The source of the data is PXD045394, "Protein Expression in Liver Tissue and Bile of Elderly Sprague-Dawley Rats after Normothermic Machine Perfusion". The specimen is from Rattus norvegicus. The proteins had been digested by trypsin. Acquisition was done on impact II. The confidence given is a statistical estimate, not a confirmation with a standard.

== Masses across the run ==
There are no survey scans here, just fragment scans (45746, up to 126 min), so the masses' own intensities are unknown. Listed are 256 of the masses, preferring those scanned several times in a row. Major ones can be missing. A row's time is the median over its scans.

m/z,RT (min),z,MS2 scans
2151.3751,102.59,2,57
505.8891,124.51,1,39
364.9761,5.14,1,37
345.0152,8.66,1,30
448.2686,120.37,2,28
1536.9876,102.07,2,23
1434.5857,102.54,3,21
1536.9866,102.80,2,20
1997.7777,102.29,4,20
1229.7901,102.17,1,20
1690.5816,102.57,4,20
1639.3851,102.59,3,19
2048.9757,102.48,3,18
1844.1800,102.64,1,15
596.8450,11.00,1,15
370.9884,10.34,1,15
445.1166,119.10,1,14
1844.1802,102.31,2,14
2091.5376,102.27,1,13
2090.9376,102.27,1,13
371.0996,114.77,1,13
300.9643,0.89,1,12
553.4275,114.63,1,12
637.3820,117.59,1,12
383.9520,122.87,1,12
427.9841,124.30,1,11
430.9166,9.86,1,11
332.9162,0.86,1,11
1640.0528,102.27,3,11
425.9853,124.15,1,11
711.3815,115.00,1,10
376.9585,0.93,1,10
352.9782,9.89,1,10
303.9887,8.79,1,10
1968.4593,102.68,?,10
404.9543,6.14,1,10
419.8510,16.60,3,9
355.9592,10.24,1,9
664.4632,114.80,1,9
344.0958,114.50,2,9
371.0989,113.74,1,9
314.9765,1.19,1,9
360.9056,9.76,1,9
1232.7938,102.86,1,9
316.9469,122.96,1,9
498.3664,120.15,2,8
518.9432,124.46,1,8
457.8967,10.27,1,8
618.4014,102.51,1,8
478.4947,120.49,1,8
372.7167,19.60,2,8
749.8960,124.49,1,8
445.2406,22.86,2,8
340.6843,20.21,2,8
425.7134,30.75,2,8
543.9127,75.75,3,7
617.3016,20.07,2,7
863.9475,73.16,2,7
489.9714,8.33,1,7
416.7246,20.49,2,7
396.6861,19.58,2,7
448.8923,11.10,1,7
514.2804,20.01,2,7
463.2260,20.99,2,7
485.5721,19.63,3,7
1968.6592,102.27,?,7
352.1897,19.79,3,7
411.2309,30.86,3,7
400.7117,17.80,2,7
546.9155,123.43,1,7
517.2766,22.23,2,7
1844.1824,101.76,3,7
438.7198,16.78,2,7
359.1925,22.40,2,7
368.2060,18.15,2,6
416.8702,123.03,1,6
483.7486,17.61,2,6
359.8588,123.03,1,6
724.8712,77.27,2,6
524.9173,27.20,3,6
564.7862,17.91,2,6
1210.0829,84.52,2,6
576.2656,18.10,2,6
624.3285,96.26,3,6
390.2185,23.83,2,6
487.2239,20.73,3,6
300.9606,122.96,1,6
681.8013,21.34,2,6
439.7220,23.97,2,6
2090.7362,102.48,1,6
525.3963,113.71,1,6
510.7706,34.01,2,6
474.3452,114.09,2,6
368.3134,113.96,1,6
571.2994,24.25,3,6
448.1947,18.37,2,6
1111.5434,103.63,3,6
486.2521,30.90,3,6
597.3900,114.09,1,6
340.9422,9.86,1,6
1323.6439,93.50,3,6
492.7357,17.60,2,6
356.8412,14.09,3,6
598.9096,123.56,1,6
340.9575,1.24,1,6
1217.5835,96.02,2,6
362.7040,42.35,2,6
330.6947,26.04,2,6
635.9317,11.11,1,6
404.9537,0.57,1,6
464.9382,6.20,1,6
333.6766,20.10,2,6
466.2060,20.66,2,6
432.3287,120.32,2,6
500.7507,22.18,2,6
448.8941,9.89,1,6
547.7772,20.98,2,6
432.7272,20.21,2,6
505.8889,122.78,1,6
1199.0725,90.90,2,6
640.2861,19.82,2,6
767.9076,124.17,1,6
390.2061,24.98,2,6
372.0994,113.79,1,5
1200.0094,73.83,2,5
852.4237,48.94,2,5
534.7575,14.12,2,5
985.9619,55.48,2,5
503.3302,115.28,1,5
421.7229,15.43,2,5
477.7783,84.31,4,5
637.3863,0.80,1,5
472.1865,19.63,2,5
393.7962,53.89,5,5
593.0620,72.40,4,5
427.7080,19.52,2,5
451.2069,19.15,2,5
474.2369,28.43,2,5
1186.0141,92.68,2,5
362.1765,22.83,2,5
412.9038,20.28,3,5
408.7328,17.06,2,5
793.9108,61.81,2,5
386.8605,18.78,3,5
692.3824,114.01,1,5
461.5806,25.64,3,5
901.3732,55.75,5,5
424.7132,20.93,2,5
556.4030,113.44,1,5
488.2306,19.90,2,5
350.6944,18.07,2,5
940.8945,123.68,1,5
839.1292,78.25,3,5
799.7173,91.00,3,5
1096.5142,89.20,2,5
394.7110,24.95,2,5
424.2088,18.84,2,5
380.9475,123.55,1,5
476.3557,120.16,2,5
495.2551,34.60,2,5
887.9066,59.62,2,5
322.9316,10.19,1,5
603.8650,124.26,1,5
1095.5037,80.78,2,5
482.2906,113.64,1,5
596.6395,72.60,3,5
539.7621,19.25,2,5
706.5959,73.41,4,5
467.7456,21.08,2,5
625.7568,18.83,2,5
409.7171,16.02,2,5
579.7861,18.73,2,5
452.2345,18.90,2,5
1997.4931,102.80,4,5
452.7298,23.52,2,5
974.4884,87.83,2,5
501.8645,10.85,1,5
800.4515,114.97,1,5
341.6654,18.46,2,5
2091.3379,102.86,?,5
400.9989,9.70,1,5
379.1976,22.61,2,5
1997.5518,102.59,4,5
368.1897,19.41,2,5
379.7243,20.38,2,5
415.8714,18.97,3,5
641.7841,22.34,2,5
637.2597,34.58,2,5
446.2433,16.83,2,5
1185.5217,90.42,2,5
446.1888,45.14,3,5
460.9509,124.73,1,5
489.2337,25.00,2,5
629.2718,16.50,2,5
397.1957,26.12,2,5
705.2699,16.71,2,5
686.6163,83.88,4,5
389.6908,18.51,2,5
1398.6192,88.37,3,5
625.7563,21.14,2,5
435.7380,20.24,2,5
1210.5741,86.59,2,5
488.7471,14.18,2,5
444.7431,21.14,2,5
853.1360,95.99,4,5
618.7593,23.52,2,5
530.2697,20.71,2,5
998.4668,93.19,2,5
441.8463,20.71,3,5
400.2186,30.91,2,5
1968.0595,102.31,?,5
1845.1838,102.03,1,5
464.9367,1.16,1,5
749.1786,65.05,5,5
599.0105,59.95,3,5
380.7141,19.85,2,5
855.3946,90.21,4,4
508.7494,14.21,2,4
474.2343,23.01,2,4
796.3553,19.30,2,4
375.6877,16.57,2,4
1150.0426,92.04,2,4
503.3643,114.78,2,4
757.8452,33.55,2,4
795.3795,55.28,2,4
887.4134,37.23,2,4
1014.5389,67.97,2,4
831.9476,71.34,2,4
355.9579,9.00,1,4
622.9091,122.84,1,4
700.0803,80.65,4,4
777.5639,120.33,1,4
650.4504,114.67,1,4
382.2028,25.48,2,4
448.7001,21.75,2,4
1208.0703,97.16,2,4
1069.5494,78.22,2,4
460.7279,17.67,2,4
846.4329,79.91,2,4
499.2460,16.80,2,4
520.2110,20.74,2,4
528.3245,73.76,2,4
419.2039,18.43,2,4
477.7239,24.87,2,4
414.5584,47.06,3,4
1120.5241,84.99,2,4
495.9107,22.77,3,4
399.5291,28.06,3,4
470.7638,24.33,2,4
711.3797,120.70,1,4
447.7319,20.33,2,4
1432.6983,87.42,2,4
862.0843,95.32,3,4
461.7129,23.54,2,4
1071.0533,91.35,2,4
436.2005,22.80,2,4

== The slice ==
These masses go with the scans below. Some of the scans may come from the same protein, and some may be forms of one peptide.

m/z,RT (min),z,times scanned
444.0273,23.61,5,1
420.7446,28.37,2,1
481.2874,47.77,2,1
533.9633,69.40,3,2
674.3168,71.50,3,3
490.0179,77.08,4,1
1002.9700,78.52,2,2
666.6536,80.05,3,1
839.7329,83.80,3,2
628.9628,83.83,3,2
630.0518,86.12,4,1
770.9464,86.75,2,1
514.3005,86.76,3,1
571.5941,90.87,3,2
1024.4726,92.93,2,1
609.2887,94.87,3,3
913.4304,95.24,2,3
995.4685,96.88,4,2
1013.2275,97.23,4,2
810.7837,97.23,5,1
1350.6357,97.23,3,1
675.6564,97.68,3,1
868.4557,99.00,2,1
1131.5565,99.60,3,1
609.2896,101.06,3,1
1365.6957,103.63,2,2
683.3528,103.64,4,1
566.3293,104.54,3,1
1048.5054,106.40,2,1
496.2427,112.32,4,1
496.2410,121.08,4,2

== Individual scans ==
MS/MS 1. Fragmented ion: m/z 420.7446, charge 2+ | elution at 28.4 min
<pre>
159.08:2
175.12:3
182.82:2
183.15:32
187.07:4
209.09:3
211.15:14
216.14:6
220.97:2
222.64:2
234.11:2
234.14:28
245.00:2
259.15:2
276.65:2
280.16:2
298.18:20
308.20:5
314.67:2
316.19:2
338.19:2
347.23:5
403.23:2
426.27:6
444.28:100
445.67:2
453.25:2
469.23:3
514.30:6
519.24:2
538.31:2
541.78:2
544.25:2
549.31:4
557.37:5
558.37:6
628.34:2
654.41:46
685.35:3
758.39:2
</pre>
Fragment ions: y2 = 234.14, y3 = 347.23, y4 = 444.28, y4^2+ = 222.64, y5 = 557.37, y6 = 654.41, y2-H2O = 216.14, y4-H2O = 426.27, int(PI-CO) = 183.15, int(PI) = 211.15, int(PIS) = 298.18
Best match: GEPIPISK
Confidence: confident, 99%

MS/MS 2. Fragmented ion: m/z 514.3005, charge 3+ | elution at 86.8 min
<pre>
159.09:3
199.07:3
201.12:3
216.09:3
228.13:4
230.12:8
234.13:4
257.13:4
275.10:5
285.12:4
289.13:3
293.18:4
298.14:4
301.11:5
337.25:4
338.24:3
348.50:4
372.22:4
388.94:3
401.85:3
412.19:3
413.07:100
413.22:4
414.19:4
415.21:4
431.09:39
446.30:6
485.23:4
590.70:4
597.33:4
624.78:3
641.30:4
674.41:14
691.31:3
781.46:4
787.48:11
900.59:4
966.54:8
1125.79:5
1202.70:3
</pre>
Fragment ions: y4 = 446.30, y6 = 674.41, y7 = 787.48, y8 = 900.59, b3 = 228.13
Best match: GVAIGDQILDLSVIK
Confidence: fairly confident, 85%

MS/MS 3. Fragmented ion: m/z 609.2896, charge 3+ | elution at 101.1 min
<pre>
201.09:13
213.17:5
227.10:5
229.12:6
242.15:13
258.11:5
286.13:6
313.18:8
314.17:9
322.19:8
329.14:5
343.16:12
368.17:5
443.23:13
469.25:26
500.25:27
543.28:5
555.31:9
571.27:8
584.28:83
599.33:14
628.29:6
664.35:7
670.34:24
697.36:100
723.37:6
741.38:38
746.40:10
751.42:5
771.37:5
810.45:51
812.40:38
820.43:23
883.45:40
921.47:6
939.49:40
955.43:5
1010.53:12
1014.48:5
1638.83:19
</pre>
Fragment ions: y4 = 443.23, y5 = 500.25, y6 = 599.33, y7 = 746.40, b2 = 229.12, b5-H2O = 584.28
Best match: LDMELEMAFFVGPGNR
Confidence: fairly confident, 90%

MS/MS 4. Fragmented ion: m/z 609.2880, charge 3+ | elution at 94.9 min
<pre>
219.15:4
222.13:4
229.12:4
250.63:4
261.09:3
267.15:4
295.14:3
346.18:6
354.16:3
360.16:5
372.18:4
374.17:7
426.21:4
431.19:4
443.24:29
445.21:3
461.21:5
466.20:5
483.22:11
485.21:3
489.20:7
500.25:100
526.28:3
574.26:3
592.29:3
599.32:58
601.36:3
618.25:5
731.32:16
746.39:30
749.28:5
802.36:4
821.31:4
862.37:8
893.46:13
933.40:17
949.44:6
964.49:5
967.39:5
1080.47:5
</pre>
Same precursor as scan 3, but 6 min earlier. Shared peaks include scan 3's b2, y4, y5, y6 and y7.
Fragment ions: y3 = 346.18, y4 = 443.24, y4^2+ = 222.13, y5 = 500.25, y5^2+ = 250.63, y6 = 599.32, y7 = 746.39, y8 = 893.46, y9 = 964.49, b2 = 229.12, b3 = 360.16, b4 = 489.20, b6 = 731.32, b7 = 862.37, b8 = 933.40, b9 = 1080.47, y4-NH3 = 426.21, y5-NH3 = 483.22, int(ME) = 261.09, int(FF) = 295.14, int(MEL) = 374.17, int(LEMA) = 445.21
Best match: LDMELEMAFFVGPGNR
Confidence: confident, 99%

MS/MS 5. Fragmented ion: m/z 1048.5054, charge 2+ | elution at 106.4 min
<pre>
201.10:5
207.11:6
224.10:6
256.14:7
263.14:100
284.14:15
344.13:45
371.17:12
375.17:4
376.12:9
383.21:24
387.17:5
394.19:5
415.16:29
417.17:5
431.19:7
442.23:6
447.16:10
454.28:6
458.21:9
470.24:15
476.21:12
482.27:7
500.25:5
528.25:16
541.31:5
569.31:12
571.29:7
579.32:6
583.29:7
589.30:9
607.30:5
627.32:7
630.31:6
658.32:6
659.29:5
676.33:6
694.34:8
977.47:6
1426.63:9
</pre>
Fragment ions: y2 = 263.14, b6 = 607.30, b7 = 694.34, b9 = 977.47, b4-H2O = 375.17, b5-H2O = 476.21, b6-H2O = 589.30, b7-H2O = 676.33, a2 = 207.11, int(PMD) = 344.13, int(SPW) = 371.17, int(PWV) = 383.21, int(PMDA) = 415.16, int(SPWV) = 470.24, int(PWVV) = 482.27, int(PMDAL) = 528.25, int(PWVVP) = 579.32
Best match: SFGTTISPWVVPMDALMPF
Confidence: tentative, 60%

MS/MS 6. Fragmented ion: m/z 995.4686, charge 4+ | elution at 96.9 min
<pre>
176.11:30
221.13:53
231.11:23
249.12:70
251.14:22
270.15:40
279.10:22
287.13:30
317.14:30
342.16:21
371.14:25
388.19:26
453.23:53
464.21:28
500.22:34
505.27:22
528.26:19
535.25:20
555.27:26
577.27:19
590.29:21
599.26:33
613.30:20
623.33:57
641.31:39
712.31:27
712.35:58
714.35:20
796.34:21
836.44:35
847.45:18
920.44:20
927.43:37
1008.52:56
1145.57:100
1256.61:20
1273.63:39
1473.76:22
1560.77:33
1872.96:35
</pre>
Fragment ions: y3 = 453.23, y5 = 623.33, y7 = 836.44, y9 = 1008.52, y10 = 1145.57, y11 = 1273.63, y13 = 1473.76, y14 = 1560.77, b2 = 249.12, b4 = 464.21, b5 = 535.25, y11-NH3 = 1256.61, b2-H2O = 231.11, b14-NH3^2+ = 714.35, a2 = 221.13, int(PAT) = 270.15, int(DY) = 279.10, int(TSQ) = 317.14
Best match: FTSQASATMHLPATIGDYTDFYSSLQHATNVGIMFR
Confidence: fairly confident, 90%

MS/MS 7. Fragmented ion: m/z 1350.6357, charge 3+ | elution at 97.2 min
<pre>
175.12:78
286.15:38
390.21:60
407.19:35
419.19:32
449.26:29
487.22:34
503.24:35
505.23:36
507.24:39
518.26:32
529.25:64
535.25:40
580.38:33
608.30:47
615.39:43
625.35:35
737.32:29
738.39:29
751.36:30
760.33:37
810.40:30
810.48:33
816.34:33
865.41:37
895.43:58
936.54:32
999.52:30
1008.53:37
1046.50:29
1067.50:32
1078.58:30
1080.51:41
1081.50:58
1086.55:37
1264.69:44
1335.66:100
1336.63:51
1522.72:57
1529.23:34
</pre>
Fragment ions: y1 = 175.12, y9 = 1008.53, b4 = 407.19, b5 = 535.25, b9 = 865.41, b21-H2O^2+ = 1081.50
Best match: AFTSQASATMHLPATIGDYTDFYSSLQHATNVGIMFR
Confidence: tentative, 60%

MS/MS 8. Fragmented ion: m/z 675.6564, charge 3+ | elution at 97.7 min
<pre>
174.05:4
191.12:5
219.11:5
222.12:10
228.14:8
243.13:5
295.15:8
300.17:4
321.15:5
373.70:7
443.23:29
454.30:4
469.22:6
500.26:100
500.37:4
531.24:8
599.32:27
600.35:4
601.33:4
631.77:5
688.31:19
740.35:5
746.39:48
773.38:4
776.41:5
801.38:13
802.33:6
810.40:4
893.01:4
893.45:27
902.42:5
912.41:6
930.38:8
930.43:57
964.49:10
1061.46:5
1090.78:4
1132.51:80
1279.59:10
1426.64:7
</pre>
Fragment ions: y4 = 443.23, y4^2+ = 222.12, y5 = 500.26, y6 = 599.32, y6^2+ = 300.17, y7 = 746.39, y7^2+ = 373.70, y8 = 893.45, y9 = 964.49, b5 = 688.31, b6 = 801.38, b7 = 930.43, b8 = 1061.46, b8^2+ = 531.24, b9 = 1132.51, b10 = 1279.59, b11 = 1426.64, b7-H2O = 912.41, b10-NH3^2+ = 631.77, int(AF-CO) = 191.12, int(AF) = 219.11, int(EL) = 243.13
Best match: [Carbamyl]-RLDMELEMAFFVGPGNR
Confidence: doubtful, 30%

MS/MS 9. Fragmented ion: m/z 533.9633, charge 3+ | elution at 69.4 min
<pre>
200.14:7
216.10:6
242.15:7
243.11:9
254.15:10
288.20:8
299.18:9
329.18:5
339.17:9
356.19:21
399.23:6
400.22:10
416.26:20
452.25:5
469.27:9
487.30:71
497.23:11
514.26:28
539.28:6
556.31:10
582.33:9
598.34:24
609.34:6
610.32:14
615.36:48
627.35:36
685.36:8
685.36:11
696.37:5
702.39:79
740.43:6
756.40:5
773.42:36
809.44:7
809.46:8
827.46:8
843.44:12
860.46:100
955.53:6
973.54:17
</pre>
Fragment ions: y2 = 288.20, y3 = 416.26, y4 = 487.30, y5 = 615.36, y6 = 702.39, y7 = 773.42, y8 = 860.46, y9 = 973.54, b4 = 400.22, b5 = 514.26, b6 = 627.35, b7 = 740.43, b8 = 827.46, y3-NH3 = 399.23, y6-NH3 = 685.36, y7-NH3 = 756.40, y8-NH3 = 843.44, y9-H2O = 955.53, b3-H2O = 254.15, b5-NH3 = 497.23, b6-H2O = 609.34, b6-NH3 = 610.32, b8-H2O = 809.46, int(SQ) = 216.10, int(LQ) = 242.15, int(QN) = 243.11, int(SLQ) = 329.18, int(LQN) = 356.19, int(LQNL) = 469.27
Best match: ASLQNLLSASQAQLR
Confidence: confident, 99%

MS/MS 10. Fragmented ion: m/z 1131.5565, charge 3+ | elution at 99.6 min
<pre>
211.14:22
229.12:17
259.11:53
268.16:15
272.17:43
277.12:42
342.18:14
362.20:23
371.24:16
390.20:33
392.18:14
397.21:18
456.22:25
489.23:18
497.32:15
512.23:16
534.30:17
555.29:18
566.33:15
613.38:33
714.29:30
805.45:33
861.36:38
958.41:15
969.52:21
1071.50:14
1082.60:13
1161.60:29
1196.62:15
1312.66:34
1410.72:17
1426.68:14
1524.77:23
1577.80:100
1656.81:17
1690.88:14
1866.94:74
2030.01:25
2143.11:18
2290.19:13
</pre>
Fragment ions: y2 = 272.17, y4 = 497.32, y10 = 1161.60, y14 = 1577.80, y15 = 1690.88, y19 = 2143.11, y20 = 2290.19, b2 = 277.12, b3 = 390.20, b2-H2O = 259.11, a3 = 362.20, int(PVA) = 268.16, int(PVAE) = 397.21, int(PVAED) = 512.23, int(PIQNL) = 566.33
Best match: [Acetyl]-SFIPVAEDSDFPIQNLPYGVFSTQSNPKPR
Confidence: fairly confident, 90%

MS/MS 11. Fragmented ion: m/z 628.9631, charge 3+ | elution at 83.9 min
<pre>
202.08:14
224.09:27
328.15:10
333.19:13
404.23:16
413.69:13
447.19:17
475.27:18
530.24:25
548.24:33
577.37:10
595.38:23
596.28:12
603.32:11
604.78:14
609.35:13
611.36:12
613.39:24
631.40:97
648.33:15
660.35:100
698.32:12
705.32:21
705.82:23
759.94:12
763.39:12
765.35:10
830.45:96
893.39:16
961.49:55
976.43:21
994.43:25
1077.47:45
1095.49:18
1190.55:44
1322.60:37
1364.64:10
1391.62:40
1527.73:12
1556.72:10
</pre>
Fragment ions: y2 = 333.19, y3 = 404.23, y4 = 475.27, y5 = 603.32, y6 = 660.35, y8 = 830.45
Best match: DETTLNSFM[Oxidation]GLGQAAWK
Confidence: fairly confident, 90%

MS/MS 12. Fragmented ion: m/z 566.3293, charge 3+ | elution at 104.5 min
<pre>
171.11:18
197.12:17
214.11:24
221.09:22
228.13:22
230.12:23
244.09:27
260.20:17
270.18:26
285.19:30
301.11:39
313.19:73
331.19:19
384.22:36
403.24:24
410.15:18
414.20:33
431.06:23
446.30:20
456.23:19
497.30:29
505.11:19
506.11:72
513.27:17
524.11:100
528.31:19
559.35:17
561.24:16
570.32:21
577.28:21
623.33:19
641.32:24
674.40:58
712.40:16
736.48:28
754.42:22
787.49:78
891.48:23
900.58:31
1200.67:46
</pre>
Compared with scan 2, the neutral mass is about 156.09 Da heavier. The peaks in common include scan 2's y4, y6, y7 and y8. Moved by the same mass: scan 2's b3 to 384.22 (b4 here).
Fragment ions: y2 = 260.20, y4 = 446.30, y6 = 674.40, y7 = 787.49, y8 = 900.58, y11 = 1200.67, b3 = 313.19, b4 = 384.22, b5 = 497.30, a3 = 285.19, int(GVA) = 228.13, int(GDQ) = 301.11, int(IGDQ) = 414.20
Best match: [Carbamyl]-IGVAIGDQILDLSVIK
Confidence: fairly confident, 85%

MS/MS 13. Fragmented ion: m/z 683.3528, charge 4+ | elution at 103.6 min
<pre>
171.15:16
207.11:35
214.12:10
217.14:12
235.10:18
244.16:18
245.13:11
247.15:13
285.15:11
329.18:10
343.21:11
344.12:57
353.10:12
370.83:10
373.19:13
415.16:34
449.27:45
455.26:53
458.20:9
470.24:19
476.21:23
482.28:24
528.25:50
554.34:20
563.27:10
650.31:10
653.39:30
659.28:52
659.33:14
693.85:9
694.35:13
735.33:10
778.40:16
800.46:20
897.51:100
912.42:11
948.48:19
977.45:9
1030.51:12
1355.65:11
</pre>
Fragment ions: y2 = 244.16, y4 = 455.26, y5 = 554.34, y6 = 653.39, y7 = 800.46, y8 = 897.51, y8^2+ = 449.27, y14^2+ = 778.40, b2 = 235.10, b7 = 694.35, b9 = 977.45, b5-H2O = 476.21, a2 = 207.11, int(PMD) = 344.12, int(PWVV) = 482.28, int(PMDAL) = 528.25, int(PMDALM) = 659.28
Best match: SFGTTISPWVVPMDALMPFVVPNPK
Confidence: fairly confident, 90%

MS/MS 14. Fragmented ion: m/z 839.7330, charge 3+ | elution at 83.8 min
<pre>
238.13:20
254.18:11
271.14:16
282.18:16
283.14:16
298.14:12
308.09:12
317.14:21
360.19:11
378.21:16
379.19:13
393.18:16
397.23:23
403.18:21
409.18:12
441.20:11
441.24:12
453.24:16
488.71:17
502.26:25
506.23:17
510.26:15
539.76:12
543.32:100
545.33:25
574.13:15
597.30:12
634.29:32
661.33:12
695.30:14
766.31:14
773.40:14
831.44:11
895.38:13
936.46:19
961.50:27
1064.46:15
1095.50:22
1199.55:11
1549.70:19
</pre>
Fragment ions: y9 = 961.50, b3 = 403.18, b4 = 502.26, b9 = 1095.50, b8-H2O^2+ = 488.71, a2 = 238.13
Best match: HQHVFDETTLNSFMGLGQAAWK
Confidence: tentative, 60%

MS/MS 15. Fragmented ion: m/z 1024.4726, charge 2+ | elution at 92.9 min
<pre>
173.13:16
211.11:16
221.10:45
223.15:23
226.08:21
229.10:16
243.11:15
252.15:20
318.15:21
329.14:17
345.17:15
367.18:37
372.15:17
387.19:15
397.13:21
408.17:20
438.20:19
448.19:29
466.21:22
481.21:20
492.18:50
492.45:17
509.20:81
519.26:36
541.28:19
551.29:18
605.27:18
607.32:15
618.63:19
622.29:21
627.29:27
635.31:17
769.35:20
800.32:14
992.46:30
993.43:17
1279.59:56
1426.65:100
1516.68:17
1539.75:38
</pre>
Fragment ions: y4 = 519.26, y8 = 992.46, y11 = 1279.59, y12 = 1426.65, y13 = 1539.75, b2 = 243.11, b3 = 372.15, b4 = 509.20, b5 = 622.29, b6 = 769.35, b2-NH3 = 226.08, b4-NH3 = 492.18, b5-NH3 = 605.27, a4 = 481.21
Best match: [Carbamyl]-AQEHIFGMVLMNDWSAR
Confidence: doubtful, 35%

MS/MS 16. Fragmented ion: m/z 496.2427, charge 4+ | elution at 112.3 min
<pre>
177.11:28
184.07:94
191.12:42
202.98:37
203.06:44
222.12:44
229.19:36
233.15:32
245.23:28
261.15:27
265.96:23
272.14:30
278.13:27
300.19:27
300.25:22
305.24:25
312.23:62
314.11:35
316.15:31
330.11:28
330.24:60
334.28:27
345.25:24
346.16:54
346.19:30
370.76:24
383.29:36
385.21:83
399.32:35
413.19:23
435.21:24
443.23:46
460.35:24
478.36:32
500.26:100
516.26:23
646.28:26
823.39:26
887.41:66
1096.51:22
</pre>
Relative to scan 3, this peptide measures about 156.09 Da heavier. The peaks in common include that scan's y4 and y5. Moved by the same mass: that scan's b2 to 385.21 (b3 here).
Fragment ions: y3 = 346.19, y4 = 443.23, y4^2+ = 222.12, y5 = 500.26, b3 = 385.21, b4 = 516.26, b7 = 887.41, y2-NH3 = 272.14, b7-H2O^2+ = 435.21
Best match: RLDMELEMAFFVGPGNR
Confidence: fairly confident, 90%

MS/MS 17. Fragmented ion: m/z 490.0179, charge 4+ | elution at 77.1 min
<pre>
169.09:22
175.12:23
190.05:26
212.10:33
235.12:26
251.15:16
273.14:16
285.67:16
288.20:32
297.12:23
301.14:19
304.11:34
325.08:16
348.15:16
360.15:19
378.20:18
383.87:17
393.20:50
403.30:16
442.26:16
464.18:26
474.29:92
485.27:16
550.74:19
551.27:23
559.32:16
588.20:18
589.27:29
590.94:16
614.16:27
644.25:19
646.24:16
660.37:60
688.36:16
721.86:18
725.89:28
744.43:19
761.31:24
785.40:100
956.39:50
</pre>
Fragment ions: y1 = 175.12, y6 = 688.36, y7 = 785.40, y7^2+ = 393.20
Best match: NALLPNWLHLPVGYHGR
Confidence: doubtful, 30%

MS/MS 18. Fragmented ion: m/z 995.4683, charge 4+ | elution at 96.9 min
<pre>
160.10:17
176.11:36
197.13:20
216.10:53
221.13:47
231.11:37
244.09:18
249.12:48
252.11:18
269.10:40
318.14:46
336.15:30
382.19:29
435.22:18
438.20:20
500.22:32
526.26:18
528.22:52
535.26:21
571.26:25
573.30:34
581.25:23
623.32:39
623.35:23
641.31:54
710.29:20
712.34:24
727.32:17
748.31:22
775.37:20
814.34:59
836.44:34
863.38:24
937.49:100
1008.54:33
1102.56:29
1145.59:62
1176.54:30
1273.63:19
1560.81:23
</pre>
Same precursor as scan 6 and at about the same time. Shared peaks include scan 6's b2, b5, y5, y7, y9, y10, y11 and y14.
Fragment ions: y5 = 623.32, y7 = 836.44, y8 = 937.49, y9 = 1008.54, y10 = 1145.59, y10^2+ = 573.30, y11 = 1273.63, y14 = 1560.81, b2 = 249.12, b3 = 336.15, b5 = 535.26, y3-H2O = 435.22, b2-H2O = 231.11, b3-H2O = 318.14, a2 = 221.13, int(SQ) = 216.10, int(MH) = 269.10, int(MHL) = 382.19
Best match: FTSQASATMHLPATIGDYTDFYSSLQHATNVGIMFR
Confidence: fairly confident, 90%

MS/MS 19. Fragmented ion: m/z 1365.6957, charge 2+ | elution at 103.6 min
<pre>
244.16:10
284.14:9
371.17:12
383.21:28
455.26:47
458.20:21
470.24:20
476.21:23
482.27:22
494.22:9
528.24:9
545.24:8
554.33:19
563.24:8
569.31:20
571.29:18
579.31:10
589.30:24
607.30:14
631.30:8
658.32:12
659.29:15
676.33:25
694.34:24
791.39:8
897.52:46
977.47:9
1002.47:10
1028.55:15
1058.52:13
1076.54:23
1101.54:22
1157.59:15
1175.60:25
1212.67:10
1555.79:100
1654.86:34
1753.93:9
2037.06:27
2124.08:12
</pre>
The same neutral mass as scan 13, at another charge and at about the same time. The peaks in common include that scan's b7, b9, y2, y4, y5 and y8.
Fragment ions: y2 = 244.16, y4 = 455.26, y5 = 554.33, y8 = 897.52, y9 = 1028.55, y11 = 1212.67, y14 = 1555.79, y15 = 1654.86, y16 = 1753.93, y18 = 2037.06, y19 = 2124.08, b5 = 494.22, b6 = 607.30, b7 = 694.34, b8 = 791.39, b9 = 977.47, b10 = 1076.54, b11 = 1175.60, b5-H2O = 476.21, b6-H2O = 589.30, b7-H2O = 676.33, b10-H2O = 1058.52, b11-H2O = 1157.59, a6 = 579.31, int(PW) = 284.14, int(SPW) = 371.17, int(PWV) = 383.21, int(SPWV) = 470.24, int(PWVV) = 482.27, int(PMDAL) = 528.24, int(PMDALM) = 659.29
Best match: SFGTTISPWVVPMDALMPFVVPNPK
Confidence: confident, 99%

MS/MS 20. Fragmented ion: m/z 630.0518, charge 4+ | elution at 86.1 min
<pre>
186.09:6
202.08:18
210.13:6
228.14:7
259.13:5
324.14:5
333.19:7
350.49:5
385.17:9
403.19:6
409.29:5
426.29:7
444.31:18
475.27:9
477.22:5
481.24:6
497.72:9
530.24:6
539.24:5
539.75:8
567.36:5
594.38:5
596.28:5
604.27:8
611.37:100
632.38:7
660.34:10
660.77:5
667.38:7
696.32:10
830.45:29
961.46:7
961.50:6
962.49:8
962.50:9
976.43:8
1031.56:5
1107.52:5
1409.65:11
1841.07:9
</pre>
Relative to scan 11, this peptide measures about 632.31 Da heavier. Recurring here: scan 11's y2, y4, y6 and y8.
Fragment ions: y2 = 333.19, y4 = 475.27, y6 = 660.34, y8 = 830.45, y9 = 961.50, b3 = 403.19, b8^2+ = 497.72, b12 = 1409.65, b3-H2O = 385.17, b8-H2O = 976.43, b9-H2O^2+ = 539.24, b10-NH3^2+ = 596.28, b12-H2O^2+ = 696.32, int(GLG) = 228.14
Best match: HQHVFDETTLNSFMGLGQAAWK
Confidence: fairly confident, 90%

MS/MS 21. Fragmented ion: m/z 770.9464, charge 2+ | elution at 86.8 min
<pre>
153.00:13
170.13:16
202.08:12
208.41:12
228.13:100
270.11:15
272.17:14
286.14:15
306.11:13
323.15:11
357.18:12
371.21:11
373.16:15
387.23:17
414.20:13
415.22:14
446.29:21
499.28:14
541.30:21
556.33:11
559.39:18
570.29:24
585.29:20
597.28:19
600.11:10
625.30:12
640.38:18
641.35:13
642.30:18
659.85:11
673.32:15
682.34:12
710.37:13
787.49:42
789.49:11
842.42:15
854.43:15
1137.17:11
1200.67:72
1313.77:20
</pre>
The same neutral mass as scan 2, in a different charge state and at about the same time. Shared peaks include that scan's b3, y4 and y7.
Fragment ions: y4 = 446.29, y5 = 559.39, y7 = 787.49, y11 = 1200.67, y12 = 1313.77, b3 = 228.13, int(IGD) = 286.14, int(DQI) = 357.18, int(IGDQ) = 414.20
Best match: GVAIGDQILDLSVIK
Confidence: leaning, 65%

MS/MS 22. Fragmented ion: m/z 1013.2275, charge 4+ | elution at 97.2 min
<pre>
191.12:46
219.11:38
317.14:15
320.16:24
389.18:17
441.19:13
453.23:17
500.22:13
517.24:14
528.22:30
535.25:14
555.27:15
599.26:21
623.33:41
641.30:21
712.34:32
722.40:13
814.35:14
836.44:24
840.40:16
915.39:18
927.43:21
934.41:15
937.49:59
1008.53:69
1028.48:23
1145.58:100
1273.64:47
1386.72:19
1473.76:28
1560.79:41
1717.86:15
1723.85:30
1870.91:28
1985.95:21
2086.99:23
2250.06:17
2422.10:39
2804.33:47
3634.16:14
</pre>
Compared with scan 6, the neutral mass is about 71.04 Da heavier. Recurring here: scan 6's y3, y5, y7, y9, y10, y11, y13 and y14. Moved by the same mass: scan 6's b2 to 320.16 (b3 here), b4 to 535.25 (b5 here).
Fragment ions: y3 = 453.23, y5 = 623.33, y6 = 722.40, y7 = 836.44, y8 = 937.49, y9 = 1008.53, y10 = 1145.58, y11 = 1273.64, y12 = 1386.72, y13 = 1473.76, y14 = 1560.79, y15 = 1723.85, y16 = 1870.91, y17 = 1985.95, y18 = 2086.99, y19 = 2250.06, y21 = 2422.10, y25 = 2804.33, b2 = 219.11, b3 = 320.16, b5 = 535.25, b4-H2O = 389.18, b5-H2O = 517.24, a2 = 191.12, int(TSQ) = 317.14, int(PATIGD) = 555.27
Best match: AFTSQASATMHLPATIGDYTDFYSSLQHATNVGIMFR
Confidence: confident, 99%

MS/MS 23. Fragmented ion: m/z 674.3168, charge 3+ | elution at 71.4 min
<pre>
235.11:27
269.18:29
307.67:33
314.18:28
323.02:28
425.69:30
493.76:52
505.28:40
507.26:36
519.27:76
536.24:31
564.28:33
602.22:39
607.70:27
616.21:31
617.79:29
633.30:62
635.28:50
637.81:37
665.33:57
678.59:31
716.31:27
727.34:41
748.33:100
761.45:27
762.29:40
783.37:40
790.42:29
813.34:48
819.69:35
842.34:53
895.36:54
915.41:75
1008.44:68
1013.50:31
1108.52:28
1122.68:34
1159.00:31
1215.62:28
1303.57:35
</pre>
Fragment ions: y4 = 519.27, y6 = 748.33, y7 = 895.36, b7 = 783.37, b9 = 1013.50, b16-NH3^2+ = 915.41
Best match: AQEHIFGMVLM[Oxidation]NDWSAR
Confidence: fairly confident, 90%

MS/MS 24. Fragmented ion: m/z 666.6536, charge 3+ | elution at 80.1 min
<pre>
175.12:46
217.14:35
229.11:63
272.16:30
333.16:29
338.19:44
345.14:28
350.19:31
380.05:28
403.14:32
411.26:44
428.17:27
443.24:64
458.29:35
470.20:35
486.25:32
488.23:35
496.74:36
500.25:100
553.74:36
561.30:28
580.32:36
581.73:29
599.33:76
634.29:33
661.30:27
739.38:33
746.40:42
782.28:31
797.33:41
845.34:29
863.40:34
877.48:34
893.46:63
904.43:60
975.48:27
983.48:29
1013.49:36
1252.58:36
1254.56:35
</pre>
Relative to scan 3, this peptide measures about 172.09 Da heavier. Shared peaks include scan 3's y4, y5, y6 and y7.
Fragment ions: y1 = 175.12, y4 = 443.24, y5 = 500.25, y6 = 599.33, y7 = 746.40, y8 = 893.46, b5 = 661.30, b10 = 1252.58
Best match: RLDM[Oxidation]ELEMAFFVGPGNR
Confidence: fairly confident, 85%

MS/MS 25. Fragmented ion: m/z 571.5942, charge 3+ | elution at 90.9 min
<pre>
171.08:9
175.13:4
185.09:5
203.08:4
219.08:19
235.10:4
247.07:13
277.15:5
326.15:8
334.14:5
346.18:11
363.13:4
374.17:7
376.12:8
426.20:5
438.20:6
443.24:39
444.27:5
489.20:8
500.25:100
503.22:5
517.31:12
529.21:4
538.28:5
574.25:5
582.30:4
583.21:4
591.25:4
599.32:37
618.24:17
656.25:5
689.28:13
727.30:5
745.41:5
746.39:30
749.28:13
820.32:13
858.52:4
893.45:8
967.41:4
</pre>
Compared with scan 4, this peptide measures about 113.08 Da lighter. Recurring here: that scan's y3, y4, y5, y6, y7 and y8. Moved by the same mass: scan 4's b3 to 247.07 (b2 here), b4 to 376.12 (b3 here), b6 to 618.24 (b5 here), b7 to 749.28 (b6 here), b8 to 820.32 (b7 here).
Fragment ions: y3 = 346.18, y4 = 443.24, y5 = 500.25, y6 = 599.32, y7 = 746.39, y8 = 893.45, b2 = 247.07, b3 = 376.12, b4 = 489.20, b5 = 618.24, b6 = 749.28, b7 = 820.32, y4-NH3 = 426.20, y6-NH3 = 582.30, a2 = 219.08, int(MA) = 203.08, int(GPGN) = 326.15, int(MELE) = 503.22
Best match: DMELEMAFFVGPGNR
Confidence: confident, 99%

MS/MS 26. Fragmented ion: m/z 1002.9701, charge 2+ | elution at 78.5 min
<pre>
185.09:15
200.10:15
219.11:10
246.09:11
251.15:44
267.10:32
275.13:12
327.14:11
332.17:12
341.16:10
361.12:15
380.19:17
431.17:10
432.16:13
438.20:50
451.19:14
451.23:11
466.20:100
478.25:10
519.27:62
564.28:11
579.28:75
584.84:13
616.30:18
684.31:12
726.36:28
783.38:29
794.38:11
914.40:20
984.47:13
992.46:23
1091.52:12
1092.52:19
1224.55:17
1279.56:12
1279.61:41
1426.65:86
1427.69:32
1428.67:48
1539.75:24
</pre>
Fragment ions: y4 = 519.27, y8 = 992.46, y9 = 1091.52, y11 = 1279.61, y12 = 1426.65, y13 = 1539.75, b2 = 200.10, b4 = 466.20, b5 = 579.28, b6 = 726.36, b7 = 783.38, int(MN) = 246.09, int(HI) = 251.15, int(MND) = 361.12, int(EHI) = 380.19
Best match: AQEHIFGMVLMNDWSAR
Confidence: confident, 99%

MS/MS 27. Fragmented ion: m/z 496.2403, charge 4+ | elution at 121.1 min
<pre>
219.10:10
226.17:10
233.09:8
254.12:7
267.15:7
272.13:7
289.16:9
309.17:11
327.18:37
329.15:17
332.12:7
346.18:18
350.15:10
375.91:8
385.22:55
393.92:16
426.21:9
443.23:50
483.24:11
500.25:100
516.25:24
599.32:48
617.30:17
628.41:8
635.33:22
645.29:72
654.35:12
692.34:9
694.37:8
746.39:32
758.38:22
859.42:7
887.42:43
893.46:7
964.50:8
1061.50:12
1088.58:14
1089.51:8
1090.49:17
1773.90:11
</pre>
The same precursor as scan 16, but 9 min later. Shared peaks include that scan's b3, b4, b7, y3, y4 and y5.
Fragment ions: y2 = 289.16, y3 = 346.18, y4 = 443.23, y5 = 500.25, y6 = 599.32, y7 = 746.39, y8 = 893.46, y9 = 964.50, b3 = 385.22, b4 = 516.25, b5 = 645.29, b6 = 758.38, b7 = 887.42, b9 = 1089.51, y2-NH3 = 272.13, y3-NH3 = 329.15, y4-NH3 = 426.21, a5 = 617.30, a7 = 859.42, a9 = 1061.50, int(EMA) = 332.12, int(MAF) = 350.15
Best match: RLDMELEMAFFVGPGNR
Confidence: fairly confident, 90%

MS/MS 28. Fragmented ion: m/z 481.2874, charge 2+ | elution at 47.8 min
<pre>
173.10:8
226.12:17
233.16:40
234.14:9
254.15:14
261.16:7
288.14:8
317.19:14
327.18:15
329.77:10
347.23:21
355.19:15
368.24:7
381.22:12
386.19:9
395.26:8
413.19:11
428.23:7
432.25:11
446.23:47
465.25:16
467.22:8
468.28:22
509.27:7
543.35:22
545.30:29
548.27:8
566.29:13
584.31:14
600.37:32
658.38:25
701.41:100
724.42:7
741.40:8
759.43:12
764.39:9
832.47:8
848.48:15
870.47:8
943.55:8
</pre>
Fragment ions: y2 = 234.14, y3 = 347.23, y5 = 543.35, y6 = 600.37, y7 = 701.41, y8 = 848.48, b2 = 261.16, a2 = 233.16, int(GPV) = 254.15, int(TGPV) = 355.19
Best match: LFTGPVLSK
Confidence: confident, 99%

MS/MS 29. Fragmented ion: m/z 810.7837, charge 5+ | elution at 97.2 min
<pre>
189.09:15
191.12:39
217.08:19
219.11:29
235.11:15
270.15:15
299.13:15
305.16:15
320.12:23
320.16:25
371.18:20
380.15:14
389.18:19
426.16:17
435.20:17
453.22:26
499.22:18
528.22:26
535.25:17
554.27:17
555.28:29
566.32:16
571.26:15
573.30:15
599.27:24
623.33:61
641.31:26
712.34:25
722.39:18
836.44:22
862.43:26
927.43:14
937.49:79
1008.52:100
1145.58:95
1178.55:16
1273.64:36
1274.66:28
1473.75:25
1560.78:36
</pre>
Same neutral mass as scan 22, in a different charge state and at about the same time. The peaks in common include scan 22's y6, y7, y8, y9, y10, y11, y13 and y14.
Fragment ions: y3 = 453.22, y4 = 566.32, y5 = 623.33, y6 = 722.39, y7 = 836.44, y8 = 937.49, y9 = 1008.52, y10 = 1145.58, y10^2+ = 573.30, y11 = 1273.64, y13 = 1473.75, y14 = 1560.78, y15^2+ = 862.43, b2 = 219.11, b3 = 320.16, b5 = 535.25, y2-NH3 = 305.16, b4-H2O = 389.18, a2 = 191.12, int(TS) = 189.09, int(TD) = 217.08, int(DYT) = 380.15, int(DFY) = 426.16, int(PATIGD) = 555.28
Best match: AFTSQASATMHLPATIGDYTDFYSSLQHATNVGIMFR
Confidence: fairly confident, 90%

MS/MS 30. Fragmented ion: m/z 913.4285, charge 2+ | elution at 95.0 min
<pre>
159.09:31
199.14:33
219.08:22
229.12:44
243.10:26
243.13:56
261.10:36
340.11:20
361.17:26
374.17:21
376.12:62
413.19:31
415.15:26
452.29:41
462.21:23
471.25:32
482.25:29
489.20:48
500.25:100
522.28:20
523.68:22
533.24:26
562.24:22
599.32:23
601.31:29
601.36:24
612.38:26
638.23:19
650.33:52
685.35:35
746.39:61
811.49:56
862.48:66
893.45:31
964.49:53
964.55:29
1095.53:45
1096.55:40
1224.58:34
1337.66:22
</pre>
Same neutral mass as scan 4, in a different charge state and at about the same time. Recurring here: scan 4's b2, b4, y5, y6, y7, y8 and y9.
Fragment ions: y5 = 500.25, y6 = 599.32, y7 = 746.39, y8 = 893.45, y9 = 964.49, y10 = 1095.53, y11 = 1224.58, y12 = 1337.66, b2 = 229.12, b4 = 489.20, int(DME) = 376.12
Best match: LDMELEMAFFVGPGNR
Confidence: confident, 99%

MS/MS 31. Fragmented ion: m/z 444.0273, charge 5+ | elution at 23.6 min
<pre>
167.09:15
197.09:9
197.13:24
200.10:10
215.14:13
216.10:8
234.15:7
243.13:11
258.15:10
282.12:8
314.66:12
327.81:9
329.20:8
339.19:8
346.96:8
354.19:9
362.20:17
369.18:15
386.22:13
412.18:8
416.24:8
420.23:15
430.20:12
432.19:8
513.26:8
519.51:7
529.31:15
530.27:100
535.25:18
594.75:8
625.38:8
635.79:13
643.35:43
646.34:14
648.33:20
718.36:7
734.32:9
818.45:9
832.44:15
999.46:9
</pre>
Fragment ions: y2 = 234.15, y4 = 362.20, y8 = 818.45, b9^2+ = 535.25, b11^2+ = 635.79
Best match: RPMGQMRPDNSKPPVYGASK
Confidence: fairly confident, 90%

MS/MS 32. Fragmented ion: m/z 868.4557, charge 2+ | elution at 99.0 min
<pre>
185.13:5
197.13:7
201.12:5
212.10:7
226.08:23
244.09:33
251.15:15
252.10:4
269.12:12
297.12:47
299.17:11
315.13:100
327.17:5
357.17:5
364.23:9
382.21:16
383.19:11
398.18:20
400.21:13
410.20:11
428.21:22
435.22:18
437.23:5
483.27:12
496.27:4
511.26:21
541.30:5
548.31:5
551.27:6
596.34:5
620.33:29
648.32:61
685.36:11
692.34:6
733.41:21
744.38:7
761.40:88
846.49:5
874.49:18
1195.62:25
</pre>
Fragment ions: y4 = 435.22, y5 = 548.31, y6 = 685.36, y10 = 1195.62, b2 = 244.09, b3 = 315.13, b4 = 428.21, b5 = 541.30, b2-H2O = 226.08, b3-H2O = 297.12, b4-H2O = 410.20, a4 = 400.21, int(AL) = 185.13, int(PV) = 197.13, int(PN) = 212.10, int(LH) = 251.15, int(NAL) = 299.17, int(LHL) = 364.23, int(PNW) = 398.18, int(WLH) = 437.23, int(LPNW) = 511.26, int(NWLH) = 551.27, int(PNWLH) = 648.32, int(PNWLHL) = 761.40
Best match: ENALLPNWLHLPVGY
Confidence: confident, 99%

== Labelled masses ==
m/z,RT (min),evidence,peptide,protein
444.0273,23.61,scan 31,RPMGQMRPDNSKPPVYGASK,Fah
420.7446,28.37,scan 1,GEPIPISK,Fah
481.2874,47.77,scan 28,LFTGPVLSK,Fah
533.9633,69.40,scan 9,ASLQNLLSASQAQLR,Fah
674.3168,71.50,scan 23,AQEHIFGMVLM[Oxidation]NDWSAR,Fah
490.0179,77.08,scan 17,NALLPNWLHLPVGYHGR (only a guess),"Fah, if the peptide is right"
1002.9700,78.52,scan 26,AQEHIFGMVLMNDWSAR,Fah
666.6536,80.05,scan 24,RLDM[Oxidation]ELEMAFFVGPGNR,Fah
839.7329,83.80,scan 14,HQHVFDETTLNSFMGLGQAAWK (uncertain),"Fah, if the peptide is right"
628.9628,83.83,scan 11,DETTLNSFM[Oxidation]GLGQAAWK,Fah
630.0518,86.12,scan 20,HQHVFDETTLNSFMGLGQAAWK,Fah
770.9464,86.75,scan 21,GVAIGDQILDLSVIK (uncertain),"Fah, if the peptide is right"
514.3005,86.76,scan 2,GVAIGDQILDLSVIK,Fah
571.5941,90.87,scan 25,DMELEMAFFVGPGNR,Fah
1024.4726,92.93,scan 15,[Carbamyl]-AQEHIFGMVLMNDWSAR (only a guess),"Fah, if the peptide is right"
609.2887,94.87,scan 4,LDMELEMAFFVGPGNR,Fah
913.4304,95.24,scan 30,LDMELEMAFFVGPGNR,Fah
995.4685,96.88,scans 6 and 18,FTSQASATMHLPATIGDYTDFYSSLQHATNVGIMFR,Fah
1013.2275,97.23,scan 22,AFTSQASATMHLPATIGDYTDFYSSLQHATNVGIMFR,Fah
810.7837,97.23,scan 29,AFTSQASATMHLPATIGDYTDFYSSLQHATNVGIMFR,Fah
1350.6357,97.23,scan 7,AFTSQASATMHLPATIGDYTDFYSSLQHATNVGIMFR (uncertain),"Fah, if the peptide is right"
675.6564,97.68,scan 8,[Carbamyl]-RLDMELEMAFFVGPGNR (only a guess),"Fah, if the peptide is right"
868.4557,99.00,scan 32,ENALLPNWLHLPVGY,Fah
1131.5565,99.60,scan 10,[Acetyl]-SFIPVAEDSDFPIQNLPYGVFSTQSNPKPR,Fah
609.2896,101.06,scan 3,LDMELEMAFFVGPGNR,Fah
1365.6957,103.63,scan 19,SFGTTISPWVVPMDALMPFVVPNPK,Fah
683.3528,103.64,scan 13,SFGTTISPWVVPMDALMPFVVPNPK,Fah
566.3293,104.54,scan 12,[Carbamyl]-IGVAIGDQILDLSVIK,Fah
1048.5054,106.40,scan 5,SFGTTISPWVVPMDALMPF (uncertain),"Fah, if the peptide is right"
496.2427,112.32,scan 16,RLDMELEMAFFVGPGNR,Fah
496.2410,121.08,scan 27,RLDMELEMAFFVGPGNR,Fah

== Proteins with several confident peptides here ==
- Scans 1, 2, 3, 4, 6, 9, 10, 11, 12, 13, 16, 18, 19, 20, 22, 23, 24, 25, 26, 27, 28, 29, 30, 31 and 32: 17 peptides of Fumarylacetoacetase (Fah, P25093). These scans cover residues 2-47, 49-79, 83-97, 106-142, 145-159, 175-211, 213-237 and 254-278 of its 419 residues. Scans 5, 7, 8, 14, 15, 17 and 21 may belong here too.